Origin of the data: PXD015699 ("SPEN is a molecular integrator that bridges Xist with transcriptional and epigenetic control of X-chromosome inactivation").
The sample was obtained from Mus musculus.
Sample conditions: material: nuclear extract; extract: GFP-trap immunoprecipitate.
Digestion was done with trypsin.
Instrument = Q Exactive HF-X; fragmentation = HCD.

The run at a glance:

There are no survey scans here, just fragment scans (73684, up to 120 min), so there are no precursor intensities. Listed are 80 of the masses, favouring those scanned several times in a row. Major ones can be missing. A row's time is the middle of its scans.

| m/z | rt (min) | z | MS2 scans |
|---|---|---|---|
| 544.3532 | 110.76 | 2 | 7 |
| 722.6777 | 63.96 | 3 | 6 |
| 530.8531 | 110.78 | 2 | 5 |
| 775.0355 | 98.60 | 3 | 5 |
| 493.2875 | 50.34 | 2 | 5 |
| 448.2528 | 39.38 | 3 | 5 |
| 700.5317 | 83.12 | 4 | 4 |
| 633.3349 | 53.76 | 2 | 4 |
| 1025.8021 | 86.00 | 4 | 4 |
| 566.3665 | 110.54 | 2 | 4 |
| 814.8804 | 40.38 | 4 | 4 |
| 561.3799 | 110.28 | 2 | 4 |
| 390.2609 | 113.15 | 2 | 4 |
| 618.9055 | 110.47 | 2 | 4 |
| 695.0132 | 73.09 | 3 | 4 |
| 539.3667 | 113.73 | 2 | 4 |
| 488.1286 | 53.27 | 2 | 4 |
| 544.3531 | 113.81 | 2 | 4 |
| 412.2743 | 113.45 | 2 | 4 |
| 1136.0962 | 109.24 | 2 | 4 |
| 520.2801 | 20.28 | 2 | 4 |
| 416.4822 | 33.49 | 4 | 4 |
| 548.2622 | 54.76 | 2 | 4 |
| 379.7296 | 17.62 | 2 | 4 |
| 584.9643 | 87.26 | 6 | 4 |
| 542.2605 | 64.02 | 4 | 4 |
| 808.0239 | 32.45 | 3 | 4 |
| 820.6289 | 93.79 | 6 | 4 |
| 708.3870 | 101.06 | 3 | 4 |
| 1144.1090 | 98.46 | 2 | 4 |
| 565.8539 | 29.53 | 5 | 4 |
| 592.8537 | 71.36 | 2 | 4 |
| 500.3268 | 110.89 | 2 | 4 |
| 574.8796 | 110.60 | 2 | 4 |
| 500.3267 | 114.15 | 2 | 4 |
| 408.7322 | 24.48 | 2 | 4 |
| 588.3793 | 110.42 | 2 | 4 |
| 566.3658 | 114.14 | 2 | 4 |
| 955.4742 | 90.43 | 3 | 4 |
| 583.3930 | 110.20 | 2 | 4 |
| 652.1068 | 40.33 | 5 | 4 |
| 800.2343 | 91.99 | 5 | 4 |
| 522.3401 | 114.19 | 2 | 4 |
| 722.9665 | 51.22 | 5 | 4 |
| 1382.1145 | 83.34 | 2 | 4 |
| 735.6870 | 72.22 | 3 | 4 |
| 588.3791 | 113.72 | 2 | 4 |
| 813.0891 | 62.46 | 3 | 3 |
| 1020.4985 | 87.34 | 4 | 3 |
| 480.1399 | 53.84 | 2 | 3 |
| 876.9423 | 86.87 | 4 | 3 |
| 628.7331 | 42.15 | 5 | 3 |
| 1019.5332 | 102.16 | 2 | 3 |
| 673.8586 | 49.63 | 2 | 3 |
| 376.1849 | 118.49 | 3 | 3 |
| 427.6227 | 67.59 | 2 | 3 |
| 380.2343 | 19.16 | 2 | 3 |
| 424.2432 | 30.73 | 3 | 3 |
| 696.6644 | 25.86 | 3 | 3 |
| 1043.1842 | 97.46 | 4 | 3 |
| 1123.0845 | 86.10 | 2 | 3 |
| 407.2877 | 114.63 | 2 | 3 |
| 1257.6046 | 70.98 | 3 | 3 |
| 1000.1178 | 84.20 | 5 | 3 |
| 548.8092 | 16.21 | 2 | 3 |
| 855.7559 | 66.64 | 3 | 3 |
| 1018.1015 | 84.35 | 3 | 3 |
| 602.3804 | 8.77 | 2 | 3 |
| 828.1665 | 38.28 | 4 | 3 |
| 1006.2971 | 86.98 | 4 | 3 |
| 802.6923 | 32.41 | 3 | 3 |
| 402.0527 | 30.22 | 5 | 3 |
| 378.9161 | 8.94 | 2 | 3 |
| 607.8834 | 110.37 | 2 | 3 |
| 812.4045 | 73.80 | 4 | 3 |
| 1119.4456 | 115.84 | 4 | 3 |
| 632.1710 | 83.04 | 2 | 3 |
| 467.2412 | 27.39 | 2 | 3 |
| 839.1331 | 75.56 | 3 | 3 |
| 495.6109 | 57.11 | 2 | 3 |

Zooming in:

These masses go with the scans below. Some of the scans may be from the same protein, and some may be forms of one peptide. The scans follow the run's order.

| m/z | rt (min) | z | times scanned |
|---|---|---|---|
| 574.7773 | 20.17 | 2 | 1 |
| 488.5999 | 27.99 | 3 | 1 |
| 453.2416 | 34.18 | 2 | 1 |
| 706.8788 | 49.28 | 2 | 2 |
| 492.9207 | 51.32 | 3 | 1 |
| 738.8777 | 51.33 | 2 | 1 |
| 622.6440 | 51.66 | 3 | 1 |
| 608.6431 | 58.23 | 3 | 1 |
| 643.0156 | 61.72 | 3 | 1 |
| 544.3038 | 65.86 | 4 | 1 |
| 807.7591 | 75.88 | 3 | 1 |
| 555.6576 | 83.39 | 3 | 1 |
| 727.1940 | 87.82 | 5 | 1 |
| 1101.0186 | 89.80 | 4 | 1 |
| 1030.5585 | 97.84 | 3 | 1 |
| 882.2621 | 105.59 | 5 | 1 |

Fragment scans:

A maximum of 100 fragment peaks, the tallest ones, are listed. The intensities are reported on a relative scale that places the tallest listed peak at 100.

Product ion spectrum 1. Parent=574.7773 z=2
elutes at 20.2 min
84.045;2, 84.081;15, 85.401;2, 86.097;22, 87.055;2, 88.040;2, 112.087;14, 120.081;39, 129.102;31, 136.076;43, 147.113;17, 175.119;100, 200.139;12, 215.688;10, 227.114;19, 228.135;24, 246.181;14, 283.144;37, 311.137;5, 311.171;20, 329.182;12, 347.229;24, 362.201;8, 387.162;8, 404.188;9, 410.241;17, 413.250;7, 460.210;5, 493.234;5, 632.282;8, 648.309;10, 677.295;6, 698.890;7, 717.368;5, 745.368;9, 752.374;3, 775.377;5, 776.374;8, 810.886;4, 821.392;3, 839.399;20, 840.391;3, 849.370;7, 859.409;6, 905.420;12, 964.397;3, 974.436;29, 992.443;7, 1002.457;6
Annotated peaks: Imm-E-H2O = 84.05, Imm-L/I = 86.10, Imm-N = 87.06, Imm-D = 88.04, Imm-R-NH3 = 112.09, y1 = 175.12, b2-NH3 = 227.11, y3-NH3 = 387.16, y3 = 404.19, b5 = 632.28, y5 = 648.31, a6 = 717.37, b6 = 745.37, y6 = 776.37, b7 = 859.41, y7 = 905.42, b8 = 974.44
Assignment: SREQMINDR
Confidence: firm, 99%
Source protein: Anaphase-promoting complex subunit CDC26 (Cdc26, Q99JP4)

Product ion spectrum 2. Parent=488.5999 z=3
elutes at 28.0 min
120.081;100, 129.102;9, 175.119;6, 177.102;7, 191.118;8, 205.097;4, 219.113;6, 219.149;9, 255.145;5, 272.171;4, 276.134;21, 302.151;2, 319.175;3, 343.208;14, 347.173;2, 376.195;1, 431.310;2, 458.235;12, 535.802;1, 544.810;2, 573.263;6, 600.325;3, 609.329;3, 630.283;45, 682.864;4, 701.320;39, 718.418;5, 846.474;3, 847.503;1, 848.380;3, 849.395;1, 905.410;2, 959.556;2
Annotated peaks: Imm-F = 120.08, y1 = 175.12, a2 = 219.15, y3 = 431.31, y9-H2O 2+ = 535.80, y9 2+ = 544.81, y10-H2O 2+ = 600.33, y10 2+ = 609.33, y11 2+ = 682.86, y6 = 718.42, y7 = 846.47, y8 = 959.56
Assignment: VFEELQATDKKR
Confidence: firm, 99%
Source protein: Nuclear pore complex protein Nup107 (Nup107, Q8BH74)

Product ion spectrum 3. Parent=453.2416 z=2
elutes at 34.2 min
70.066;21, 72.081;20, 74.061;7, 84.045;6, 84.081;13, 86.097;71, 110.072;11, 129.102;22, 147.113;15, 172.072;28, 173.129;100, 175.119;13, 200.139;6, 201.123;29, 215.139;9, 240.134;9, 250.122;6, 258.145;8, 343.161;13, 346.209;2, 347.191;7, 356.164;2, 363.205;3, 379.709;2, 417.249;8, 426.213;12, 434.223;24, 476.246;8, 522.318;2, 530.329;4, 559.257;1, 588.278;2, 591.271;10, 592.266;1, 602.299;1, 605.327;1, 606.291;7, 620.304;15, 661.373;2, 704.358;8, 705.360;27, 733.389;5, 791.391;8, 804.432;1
Annotated peaks: Imm-V = 72.08, a1 = 74.06, Imm-E-H2O = 84.05, Imm-K-NH3 = 84.08, Imm-L/I = 86.10, y1-H2O = 129.10, y1 = 147.11, a2 = 173.13, b2 = 201.12, y2 = 250.12, int(VEN) = 343.16, y3 = 363.21, y5-H2O = 588.28, y5 = 606.29, y6 = 705.36, y7 = 804.43
Assignment: TVVENICK
Confidence: firm, 99%
Source protein: Nuclear pore complex protein Nup107 (Nup107, Q8BH74)
Probable second peptide in the scan: LSLDTEAR [z=2] - y1 = 175.12, y4 = 476.25, y5 = 591.27, y6 = 704.36, y7 = 791.39

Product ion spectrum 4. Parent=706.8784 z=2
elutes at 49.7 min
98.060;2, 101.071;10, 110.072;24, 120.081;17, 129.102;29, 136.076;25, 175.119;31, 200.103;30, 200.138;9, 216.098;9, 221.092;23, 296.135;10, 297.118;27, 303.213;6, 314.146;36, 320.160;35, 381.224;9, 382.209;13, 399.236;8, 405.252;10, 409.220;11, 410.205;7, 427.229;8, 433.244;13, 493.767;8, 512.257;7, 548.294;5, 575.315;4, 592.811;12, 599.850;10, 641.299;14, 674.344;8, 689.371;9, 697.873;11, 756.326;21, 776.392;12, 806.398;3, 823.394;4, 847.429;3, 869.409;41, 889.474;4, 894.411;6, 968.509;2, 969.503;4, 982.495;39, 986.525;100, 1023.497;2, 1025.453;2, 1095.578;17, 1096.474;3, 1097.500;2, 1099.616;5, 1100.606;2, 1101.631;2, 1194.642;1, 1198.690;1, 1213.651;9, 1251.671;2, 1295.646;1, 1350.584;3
Annotated peaks: a1 = 101.07, y1 = 175.12, b2 = 200.10, b3-H2O = 296.14, b3-NH3 = 297.12, b3 = 314.15, a4 = 399.24, b4-H2O = 409.22, b4-NH3 = 410.21, b4 = 427.23, y9 2+ = 493.77, y5 = 575.32, precursor-H2O 2+ = 697.87, y7 = 776.39, y8 = 889.47, y9-H2O = 968.51, y9-NH3 = 969.50, y9 = 986.53, y10 = 1099.62, y11 = 1213.65
Assignment: QANIPLSNGLETR
Confidence: firm, 99%
Source protein: Zinc finger protein 292 (Zfp292, Q9Z2U2)
Probable second peptide in the scan: YGVIILDEAHER [z=2] - b2 = 221.09, b3 = 320.16, b4 = 433.24, y4 = 512.26, y5 = 641.30, y6 = 756.33, y7 = 869.41, y8 = 982.50, y9 = 1095.58, y10 = 1194.64, y11 = 1251.67

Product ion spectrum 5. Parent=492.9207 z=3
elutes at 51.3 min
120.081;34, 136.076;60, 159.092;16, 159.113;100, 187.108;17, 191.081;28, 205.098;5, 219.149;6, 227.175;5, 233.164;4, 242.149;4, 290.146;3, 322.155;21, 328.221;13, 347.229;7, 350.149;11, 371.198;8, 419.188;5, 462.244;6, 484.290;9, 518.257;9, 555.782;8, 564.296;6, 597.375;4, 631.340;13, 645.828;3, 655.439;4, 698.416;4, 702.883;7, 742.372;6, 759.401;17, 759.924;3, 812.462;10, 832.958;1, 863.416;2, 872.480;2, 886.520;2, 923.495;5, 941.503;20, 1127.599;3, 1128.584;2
Annotated peaks: Imm-Y = 136.08, Imm-W = 159.09, a2 = 159.11, b2 = 187.11, int(YW-CO) = 322.16, y3 = 347.23, int(YW) = 350.15, y8-H2O 2+ = 462.24, y4 = 484.29, y9-NH3 2+ = 555.78, y9 2+ = 564.30, y5 = 597.38, y10 2+ = 645.83, y6 = 698.42, y7 = 812.46, y8-H2O = 923.50, y8 = 941.50, y9 = 1127.60
Assignment: SVYWENTLHSLK
Confidence: firm, 99%
Source protein: Nuclear pore complex protein Nup107 (Nup107, Q8BH74)
Probable second peptide in the scan: LLQLVEDR [z=2] - b2 = 227.18, y2 = 290.15, y3 = 419.19, y4 = 518.26, y5 = 631.34, y6 = 759.40, y7 = 872.48

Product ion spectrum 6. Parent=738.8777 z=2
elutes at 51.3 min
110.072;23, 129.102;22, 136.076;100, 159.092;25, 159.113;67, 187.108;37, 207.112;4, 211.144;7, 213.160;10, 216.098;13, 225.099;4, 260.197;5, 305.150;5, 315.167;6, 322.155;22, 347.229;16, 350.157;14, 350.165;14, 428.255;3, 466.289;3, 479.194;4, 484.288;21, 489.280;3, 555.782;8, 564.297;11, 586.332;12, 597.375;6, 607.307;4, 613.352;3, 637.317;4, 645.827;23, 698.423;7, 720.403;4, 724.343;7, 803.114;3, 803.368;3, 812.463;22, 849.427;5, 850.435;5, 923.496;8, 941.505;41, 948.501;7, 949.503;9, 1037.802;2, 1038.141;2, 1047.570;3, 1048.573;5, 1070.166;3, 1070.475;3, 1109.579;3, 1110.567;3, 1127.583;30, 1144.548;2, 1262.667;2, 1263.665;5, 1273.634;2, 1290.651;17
Same neutral mass as scan 5, at another charge and at about the same time. Recurring here: scan 5's y4, y5, y6, y7, y8, y9, y9 2+ and y10 2+.
Annotated peaks: Imm-H = 110.07, y1-H2O = 129.10, Imm-Y = 136.08, Imm-W = 159.09, a2 = 159.11, b2 = 187.11, int(NT) = 216.10, int(HS) = 225.10, y2 = 260.20, y3 = 347.23, int(YWE) = 479.19, y4 = 484.29, y9-NH3 2+ = 555.78, y9 2+ = 564.30, y5 = 597.38, y10-NH3 2+ = 637.32, y10 2+ = 645.83, y6 = 698.42, y7 = 812.46, y8-H2O = 923.50, y8 = 941.51, y9-H2O = 1109.58, y9-NH3 = 1110.57, y9 = 1127.58, y10 = 1290.65
Assignment: SVYWENTLHSLK
Confidence: firm, 99%
Source protein: Nuclear pore complex protein Nup107 (Nup107, Q8BH74)

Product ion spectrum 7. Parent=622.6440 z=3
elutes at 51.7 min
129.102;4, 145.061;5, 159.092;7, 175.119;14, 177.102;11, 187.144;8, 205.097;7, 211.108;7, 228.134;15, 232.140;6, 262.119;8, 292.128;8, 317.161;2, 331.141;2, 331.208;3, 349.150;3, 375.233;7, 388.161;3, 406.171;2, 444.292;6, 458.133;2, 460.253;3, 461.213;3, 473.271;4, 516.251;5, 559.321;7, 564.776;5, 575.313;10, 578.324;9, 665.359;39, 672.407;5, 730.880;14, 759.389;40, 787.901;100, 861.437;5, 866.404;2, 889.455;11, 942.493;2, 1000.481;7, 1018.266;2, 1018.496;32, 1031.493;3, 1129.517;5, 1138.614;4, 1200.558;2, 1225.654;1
Annotated peaks: b2 = 145.06, y1 = 175.12, int(GF-CO) = 177.10, int(GF) = 205.10, int(GFG) = 262.12, b3 = 292.13, b4-H2O = 331.14, b4 = 349.15, y3 = 375.23, b5-H2O = 388.16, b5 = 406.17, y5 = 575.31, y10 2+ = 578.32, y12 2+ = 665.36, y13 2+ = 730.88, y14 2+ = 759.39, y15 2+ = 787.90, y16 2+ = 861.44, y8-NH3 = 942.49, y10-NH3 = 1138.61, y11-NH3 = 1225.65
Assignment: SGFGGMSSPVIRDAEVTR
Confidence: firm, 99%
Source protein: Nuclear pore complex protein Nup107 (Nup107, Q8BH74)
Probable second peptide in the scan: VQENCIDLVGR [z=2] - b2 = 228.13, y2 = 232.14, y3 = 331.21, y4 = 444.29, y5 = 559.32, y6 = 672.41, y8 = 889.46, y9 = 1018.50

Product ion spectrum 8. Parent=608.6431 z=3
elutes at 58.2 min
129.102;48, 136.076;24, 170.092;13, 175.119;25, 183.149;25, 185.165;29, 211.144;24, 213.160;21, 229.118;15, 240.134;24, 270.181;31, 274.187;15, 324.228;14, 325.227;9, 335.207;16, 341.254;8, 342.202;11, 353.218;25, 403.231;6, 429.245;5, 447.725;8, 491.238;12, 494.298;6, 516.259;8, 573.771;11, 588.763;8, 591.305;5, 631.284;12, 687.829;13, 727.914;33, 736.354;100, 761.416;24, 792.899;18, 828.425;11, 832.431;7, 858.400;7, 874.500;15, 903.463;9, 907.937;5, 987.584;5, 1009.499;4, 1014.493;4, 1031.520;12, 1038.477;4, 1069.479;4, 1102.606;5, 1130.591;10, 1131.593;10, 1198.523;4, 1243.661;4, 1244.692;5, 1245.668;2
Annotated peaks: y1 = 175.12, b2 = 240.13, y2 = 274.19, int(LPL) = 324.23, a3 = 325.23, b3-H2O = 335.21, b3 = 353.22, y3 = 403.23, y12 3+ = 491.24, y8 2+ = 516.26, y9 2+ = 573.77, y10 2+ = 631.28, y11 2+ = 687.83, y12 2+ = 736.35, y13 2+ = 792.90, y8-NH3 = 1014.49, y8 = 1031.52
Assignment: (-17.03)-QKLPLDDLDREDEVR
Confidence: firm, 99%
Source protein: Nuclear pore complex protein Nup107 (Nup107, Q8BH74)

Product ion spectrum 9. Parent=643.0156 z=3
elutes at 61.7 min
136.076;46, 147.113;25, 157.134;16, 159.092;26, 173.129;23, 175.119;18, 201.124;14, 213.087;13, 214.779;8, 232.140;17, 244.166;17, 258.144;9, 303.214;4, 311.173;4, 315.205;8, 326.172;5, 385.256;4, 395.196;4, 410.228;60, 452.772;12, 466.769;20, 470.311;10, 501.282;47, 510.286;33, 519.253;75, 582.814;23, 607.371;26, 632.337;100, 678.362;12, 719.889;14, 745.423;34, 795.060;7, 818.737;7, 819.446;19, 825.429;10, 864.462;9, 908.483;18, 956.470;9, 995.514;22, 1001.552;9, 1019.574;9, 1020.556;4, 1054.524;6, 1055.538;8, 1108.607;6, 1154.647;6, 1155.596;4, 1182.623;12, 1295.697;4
Annotated peaks: Imm-Y = 136.08, a2 = 173.13, y1 = 175.12, b2 = 201.12, int(PD) = 213.09, y2 = 232.14, int(PDI) = 326.17, b7 2+ = 410.23, b8 2+ = 466.77, b4 = 470.31, b9-H2O 2+ = 501.28, b9 2+ = 510.29, y5 = 519.25, b10-H2O 2+ = 582.81, b5 = 607.37, y6 = 632.34, y7 = 745.42, b7 = 819.45, y8 = 908.48, y9 = 995.51, b9-H2O = 1001.55, b9 = 1019.57, y10 = 1108.61, b10 = 1182.62, b11 = 1295.70
Assignment: SLLRHPDISYILGTEGR
Confidence: firm, 99%
Source protein: Nuclear pore complex protein Nup107 (Nup107, Q8BH74)
Probable second peptide in the scan: QTVMFSATFPR [z=2] - y6 = 678.36, y7 = 825.43, y8 = 956.47, y9 = 1055.54

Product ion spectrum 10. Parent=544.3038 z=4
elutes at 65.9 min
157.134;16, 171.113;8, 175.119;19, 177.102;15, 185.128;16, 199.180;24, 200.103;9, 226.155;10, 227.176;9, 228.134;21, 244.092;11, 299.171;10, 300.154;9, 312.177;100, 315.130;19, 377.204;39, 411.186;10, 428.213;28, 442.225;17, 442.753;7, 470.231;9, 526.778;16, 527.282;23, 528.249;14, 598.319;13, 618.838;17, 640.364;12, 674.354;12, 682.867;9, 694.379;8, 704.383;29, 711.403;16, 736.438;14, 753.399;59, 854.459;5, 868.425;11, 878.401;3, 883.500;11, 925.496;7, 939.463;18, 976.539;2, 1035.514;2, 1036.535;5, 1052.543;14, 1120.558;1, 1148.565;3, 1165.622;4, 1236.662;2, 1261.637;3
Annotated peaks: int(AI-CO) = 157.13, int(VA) = 171.11, y1 = 175.12, int(AI) = 185.13, int(II-CO) = 199.18, int(QA) = 200.10, int(PK) = 226.16, int(II) = 227.18, b2 = 228.13, int(NE) = 244.09, int(AVQ) = 299.17, int(IAD) = 300.15, y2 = 312.18, int(NEA) = 315.13, y6 2+ = 377.20, b4-NH3 = 411.19, b4 = 428.21, y8 2+ = 470.23, y9 2+ = 526.78, y4 = 528.25, y11 2+ = 618.84, b6 = 640.36, y12-NH3 2+ = 674.35, y12 2+ = 682.87, b7-NH3 = 694.38, b7 = 711.40, y6 = 753.40, y7 = 868.43, y8 = 939.46, y9-NH3 = 1035.51, y9 = 1052.54, y10 = 1165.62, y11 = 1236.66
Assignment: INEAIVAVQAIIADPKTDHR
Confidence: firm, 98%
Source protein: RNA transcription, translation and transport factor protein (RTRAF, Q9CQE8)

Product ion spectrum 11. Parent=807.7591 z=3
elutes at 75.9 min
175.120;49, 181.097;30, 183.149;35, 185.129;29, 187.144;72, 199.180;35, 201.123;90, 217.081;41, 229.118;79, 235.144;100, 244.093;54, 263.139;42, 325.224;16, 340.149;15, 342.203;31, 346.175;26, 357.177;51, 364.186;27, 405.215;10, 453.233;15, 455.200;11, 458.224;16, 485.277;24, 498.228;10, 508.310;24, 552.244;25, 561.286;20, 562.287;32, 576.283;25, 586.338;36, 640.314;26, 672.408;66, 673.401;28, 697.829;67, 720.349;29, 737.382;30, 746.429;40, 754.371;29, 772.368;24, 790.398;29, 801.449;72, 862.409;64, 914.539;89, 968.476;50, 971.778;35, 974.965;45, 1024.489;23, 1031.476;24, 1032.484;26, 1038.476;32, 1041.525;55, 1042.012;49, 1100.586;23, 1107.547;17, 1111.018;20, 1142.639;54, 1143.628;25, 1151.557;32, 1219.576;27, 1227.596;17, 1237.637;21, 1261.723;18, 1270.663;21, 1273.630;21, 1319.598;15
Annotated peaks: b2 = 217.08, int(DIL) = 342.20, int(DQI) = 357.18, y4-NH3 = 485.28, b10 2+ = 576.28, b11 2+ = 640.31, y6 = 672.41, b12 2+ = 697.83, b13 2+ = 754.37, y7 = 801.45, y8 = 914.54, b9 = 1038.48, y10 = 1142.64, b10 = 1151.56
Assignment: SEALHKEDQIQDILEGLQNLK
Confidence: good, 90%
Source protein: Zinc finger protein 292 (Zfp292, Q9Z2U2)

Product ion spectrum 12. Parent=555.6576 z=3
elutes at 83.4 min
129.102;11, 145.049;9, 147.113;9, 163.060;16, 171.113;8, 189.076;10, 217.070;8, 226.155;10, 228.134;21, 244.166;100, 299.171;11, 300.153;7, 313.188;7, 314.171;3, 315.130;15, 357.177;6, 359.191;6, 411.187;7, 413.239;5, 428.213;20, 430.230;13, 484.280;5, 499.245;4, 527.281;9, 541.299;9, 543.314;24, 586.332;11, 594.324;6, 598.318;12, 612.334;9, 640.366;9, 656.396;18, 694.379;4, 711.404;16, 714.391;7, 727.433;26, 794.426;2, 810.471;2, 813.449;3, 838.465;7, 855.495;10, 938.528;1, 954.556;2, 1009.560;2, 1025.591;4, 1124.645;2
Compared with scan 10, this peptide measures about 509.24 Da lighter. Recurring here: scan 10's b2, b4, b6 and b7. Shifted by that mass: scan 10's y6 to 244.17 (y2 here), y7 to 359.19 (y3 here), y8 to 430.23 (y4 here), y9 to 543.31 (y5 here), y10 to 656.40 (y6 here).
Annotated peaks: y1-H2O = 129.10, y1 = 147.11, int(VA) = 171.11, y2-H2O = 226.16, b2 = 228.13, y2 = 244.17, int(AVQ) = 299.17, int(IAD) = 300.15, int(QAI) = 313.19, int(EAI) = 314.17, int(NEA) = 315.13, b3 = 357.18, y3 = 359.19, b4-NH3 = 411.19, int(EAIV) = 413.24, b4 = 428.21, y4 = 430.23, b5 = 541.30, y5 = 543.31, b6 = 640.37, y6 = 656.40, b7-NH3 = 694.38, b7 = 711.40, y7 = 727.43, b8 = 810.47, y8-NH3 = 838.47, y8 = 855.50, b9 = 938.53, y9 = 954.56, b10 = 1009.56, y10 = 1025.59
Assignment: INEAIVAVQAIIADPK
Confidence: firm, 99%
Source protein: RNA transcription, translation and transport factor protein (RTRAF, Q9CQE8)

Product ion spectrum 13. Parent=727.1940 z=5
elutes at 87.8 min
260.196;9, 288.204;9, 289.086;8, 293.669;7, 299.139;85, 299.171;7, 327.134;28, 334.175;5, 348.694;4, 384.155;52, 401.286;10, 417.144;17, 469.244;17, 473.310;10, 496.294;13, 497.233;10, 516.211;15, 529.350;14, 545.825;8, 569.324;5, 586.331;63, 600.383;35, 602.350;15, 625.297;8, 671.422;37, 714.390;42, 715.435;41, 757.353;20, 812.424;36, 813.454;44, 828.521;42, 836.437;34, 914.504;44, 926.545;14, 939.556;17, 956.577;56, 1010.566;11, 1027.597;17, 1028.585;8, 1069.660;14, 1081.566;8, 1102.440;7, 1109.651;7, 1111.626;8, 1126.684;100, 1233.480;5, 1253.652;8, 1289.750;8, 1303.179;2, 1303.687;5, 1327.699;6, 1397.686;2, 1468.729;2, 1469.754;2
Annotated peaks: y2 = 288.20, y3 = 401.29, y4 = 529.35, y5 = 600.38, y6 = 671.42, b23 3+ = 812.42, y8 = 914.50, y9-NH3 = 1010.57, y9 = 1027.60, b24 2+ = 1253.65, b25 2+ = 1303.18, b25 2+ isotope = 1303.69
Assignment: ANQTKEGLPVALEKHILGFDTGDAVLNEAAQILR
Confidence: good, 90%
Source protein: RNA transcription, translation and transport factor protein (RTRAF, Q9CQE8)
Probable second peptide in the scan: YYGLQILENVIK [z=2] - y2 = 260.20, b2 = 327.13, b3 = 384.16, y4 = 473.31, y5 = 602.35, b5 = 625.30, y6 = 715.44, y7 = 828.52, y8 = 956.58, y9 = 1069.66, y10 = 1126.68, y11 = 1289.75

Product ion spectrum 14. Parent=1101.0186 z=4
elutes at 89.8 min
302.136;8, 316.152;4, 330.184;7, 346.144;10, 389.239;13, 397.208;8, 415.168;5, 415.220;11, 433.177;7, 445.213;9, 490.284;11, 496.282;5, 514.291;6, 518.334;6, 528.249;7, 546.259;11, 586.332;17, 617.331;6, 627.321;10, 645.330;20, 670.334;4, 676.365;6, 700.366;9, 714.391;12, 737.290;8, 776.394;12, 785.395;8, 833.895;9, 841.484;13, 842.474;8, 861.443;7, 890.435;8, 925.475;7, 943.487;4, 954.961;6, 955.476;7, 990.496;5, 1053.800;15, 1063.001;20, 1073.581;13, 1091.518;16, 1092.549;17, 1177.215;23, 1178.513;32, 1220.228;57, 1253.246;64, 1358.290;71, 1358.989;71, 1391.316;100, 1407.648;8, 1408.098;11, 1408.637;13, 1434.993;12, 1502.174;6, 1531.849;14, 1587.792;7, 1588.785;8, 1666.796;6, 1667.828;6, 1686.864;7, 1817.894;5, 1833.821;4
Annotated peaks: b3 = 330.18, y3 = 389.24, b4 = 445.21, y4 = 490.28, a6 = 617.33, b6-H2O = 627.32, b6 = 645.33, y5 = 676.37, b12 2+ = 700.37, b14-H2O 2+ = 785.40, y13 2+ = 833.90, y7 = 861.44, y14 2+ = 890.44, y15 2+ = 954.96, y8 = 990.50, y17 2+ = 1063.00, y23 2+ = 1407.65, b14 = 1587.79, b14 isotope = 1588.79, y13 = 1666.80, b15 = 1686.86, b16 = 1817.89
Assignment: VMVDSLVEQEIRTSVMTQDDSEELPREYMEANWTLEK
Confidence: good, 90%
Source protein: Nuclear pore complex protein Nup107 (Nup107, Q8BH74)

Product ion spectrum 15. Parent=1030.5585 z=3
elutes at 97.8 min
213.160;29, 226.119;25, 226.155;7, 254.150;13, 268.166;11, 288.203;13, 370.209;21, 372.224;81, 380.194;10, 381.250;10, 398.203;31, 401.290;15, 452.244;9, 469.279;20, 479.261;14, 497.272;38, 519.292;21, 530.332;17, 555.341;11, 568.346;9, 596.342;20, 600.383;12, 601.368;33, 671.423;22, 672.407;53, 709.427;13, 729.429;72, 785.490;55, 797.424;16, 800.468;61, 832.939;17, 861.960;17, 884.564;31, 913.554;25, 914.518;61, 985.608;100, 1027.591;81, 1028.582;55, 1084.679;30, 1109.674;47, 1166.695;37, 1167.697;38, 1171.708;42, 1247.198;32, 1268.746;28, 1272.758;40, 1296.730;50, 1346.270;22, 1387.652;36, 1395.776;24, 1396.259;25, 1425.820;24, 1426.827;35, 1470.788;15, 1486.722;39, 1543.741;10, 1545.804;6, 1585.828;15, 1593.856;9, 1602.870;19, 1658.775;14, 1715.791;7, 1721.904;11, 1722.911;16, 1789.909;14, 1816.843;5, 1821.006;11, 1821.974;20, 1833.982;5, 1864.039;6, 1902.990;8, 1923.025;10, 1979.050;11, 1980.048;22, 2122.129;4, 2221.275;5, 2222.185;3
Compared with scan 13, the neutral mass is about 542.28 Da lighter. Recurring here: scan 13's y2, y3, y5, y6, y8 and y9.
Annotated peaks: y2 = 288.20, y3 = 401.29, b9 2+ = 469.28, y5 = 600.38, y6 = 671.42, y7 = 800.47, y8 = 914.52, y9 = 1027.59, y26 2+ = 1395.78, y14 = 1470.79, y15 = 1585.83, b15-NH3 = 1602.87, y17 = 1789.91, y18 = 1902.99
Assignment: EGLPVALEKHILGFDTGDAVLNEAAQILR
Confidence: good, 90%
Source protein: RNA transcription, translation and transport factor protein (RTRAF, Q9CQE8)
Probable second peptide in the scan: VLVDMSRVQDDEVGDGTTSVTVLAAELLR [z=3] - b2 = 213.16, y4 = 530.33, y5 = 601.37, y6 = 672.41, y7 = 785.49, y8 = 884.56, y9 = 985.61, y10 = 1084.68, y11 = 1171.71, y12 = 1272.76, b12 = 1387.65, b13 = 1486.72, b14 = 1543.74, b15 = 1658.78, b16 = 1715.79, b17 = 1816.84

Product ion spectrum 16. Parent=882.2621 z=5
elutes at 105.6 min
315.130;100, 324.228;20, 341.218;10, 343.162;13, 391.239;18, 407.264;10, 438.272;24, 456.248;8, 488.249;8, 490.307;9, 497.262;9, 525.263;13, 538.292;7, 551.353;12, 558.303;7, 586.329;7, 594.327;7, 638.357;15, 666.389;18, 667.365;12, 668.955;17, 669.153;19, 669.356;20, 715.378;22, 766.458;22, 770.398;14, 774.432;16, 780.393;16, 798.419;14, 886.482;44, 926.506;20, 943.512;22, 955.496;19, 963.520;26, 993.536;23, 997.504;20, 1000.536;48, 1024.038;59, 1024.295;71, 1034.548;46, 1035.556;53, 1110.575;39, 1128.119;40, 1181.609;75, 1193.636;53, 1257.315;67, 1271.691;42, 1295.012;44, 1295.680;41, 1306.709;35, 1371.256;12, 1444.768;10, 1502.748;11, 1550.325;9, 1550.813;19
Annotated peaks: b3 = 315.13, int(PLI) = 324.23, int(LIN) = 341.22, int(NLD) = 343.16, y3 = 391.24, int(PLIN) = 438.27, int(INLD) = 456.25, int(PDFK) = 488.25, y4 = 490.31, b5 = 525.26, int(PLINL) = 551.35, b6 = 638.36, y16 3+ = 667.37, y6 = 766.46, y14 2+ = 886.48, y25 3+ = 963.52, y16 2+ = 1000.54, y19 2+ = 1128.12, y31 3+ = 1181.61, b11 = 1193.64, y33 3+ = 1257.32, y22 2+ = 1271.69, y34 3+ = 1295.01, y24 2+ = 1371.26, y25 2+ = 1444.77, y27 2+ = 1550.81
Assignment: NAEPLINLDVNNPDFKAGVMALAN(+0.98)LLQIQRHDDYLVMLK
Confidence: tentative, 60%
Next best: NAEPLINLDVNNPDFKAGVMALANLLQ(+0.98)IQRHDDYLVMLK (speculative, 10%); NAEPLINLDVNNPDFKAGVMALANLLQIQ(+0.98)RHDDYLVMLK (speculative, 5%)
The site of the modification is ambiguous.
Source protein: RNA transcription, translation and transport factor protein (RTRAF, Q9CQE8), if the peptide is right

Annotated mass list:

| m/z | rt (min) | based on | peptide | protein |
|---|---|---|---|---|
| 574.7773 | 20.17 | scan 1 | SREQMINDR | Cdc26 |
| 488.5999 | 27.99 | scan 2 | VFEELQATDKKR | Nup107 |
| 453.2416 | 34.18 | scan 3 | TVVENICK | Nup107 |
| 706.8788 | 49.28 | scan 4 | QANIPLSNGLETR | Zfp292 |
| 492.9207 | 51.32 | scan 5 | SVYWENTLHSLK | Nup107 |
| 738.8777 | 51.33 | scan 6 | SVYWENTLHSLK | Nup107 |
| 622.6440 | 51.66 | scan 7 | SGFGGMSSPVIRDAEVTR | Nup107 |
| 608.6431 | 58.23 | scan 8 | (-17.03)-QKLPLDDLDREDEVR | Nup107 |
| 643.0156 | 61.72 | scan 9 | SLLRHPDISYILGTEGR | Nup107 |
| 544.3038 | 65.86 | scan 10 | INEAIVAVQAIIADPKTDHR | RTRAF |
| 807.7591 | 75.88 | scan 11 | SEALHKEDQIQDILEGLQNLK | Zfp292 |
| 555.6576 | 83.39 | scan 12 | INEAIVAVQAIIADPK | RTRAF |
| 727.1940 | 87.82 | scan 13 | ANQTKEGLPVALEKHILGFDTGDAVLNEAAQILR | RTRAF |
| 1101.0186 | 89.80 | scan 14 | VMVDSLVEQEIRTSVMTQDDSEELPREYMEANWTLEK | Nup107 |
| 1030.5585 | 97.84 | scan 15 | EGLPVALEKHILGFDTGDAVLNEAAQILR | RTRAF |
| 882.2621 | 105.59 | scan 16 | NAEPLINLDVNNPDFKAGVMALAN(+0.98)LLQIQRHDDYLVMLK (uncertain) | RTRAF, if the peptide is right |

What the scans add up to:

- Scans 2, 3, 5, 6, 7, 8, 9 and 14: 7 peptides of Nuclear pore complex protein Nup107 (Nup107, Q8BH74). These scans cover residues 4-21, 70-86, 295-306, 332-346, 456-504 and 639-646 of its 926 residues.
- Scans 4 and 11: 2 peptides of Zinc finger protein 292 (Zfp292, Q9Z2U2). These scans cover residues 902-914 and 1806-1826 of its 2698 residues.
- Scans 10, 12, 13 and 15: 4 peptides of RNA transcription, translation and transport factor protein (RTRAF, Q9CQE8). These scans cover residues 172-205 and 219-238 of its 244 residues. Scan 16 may belong here too.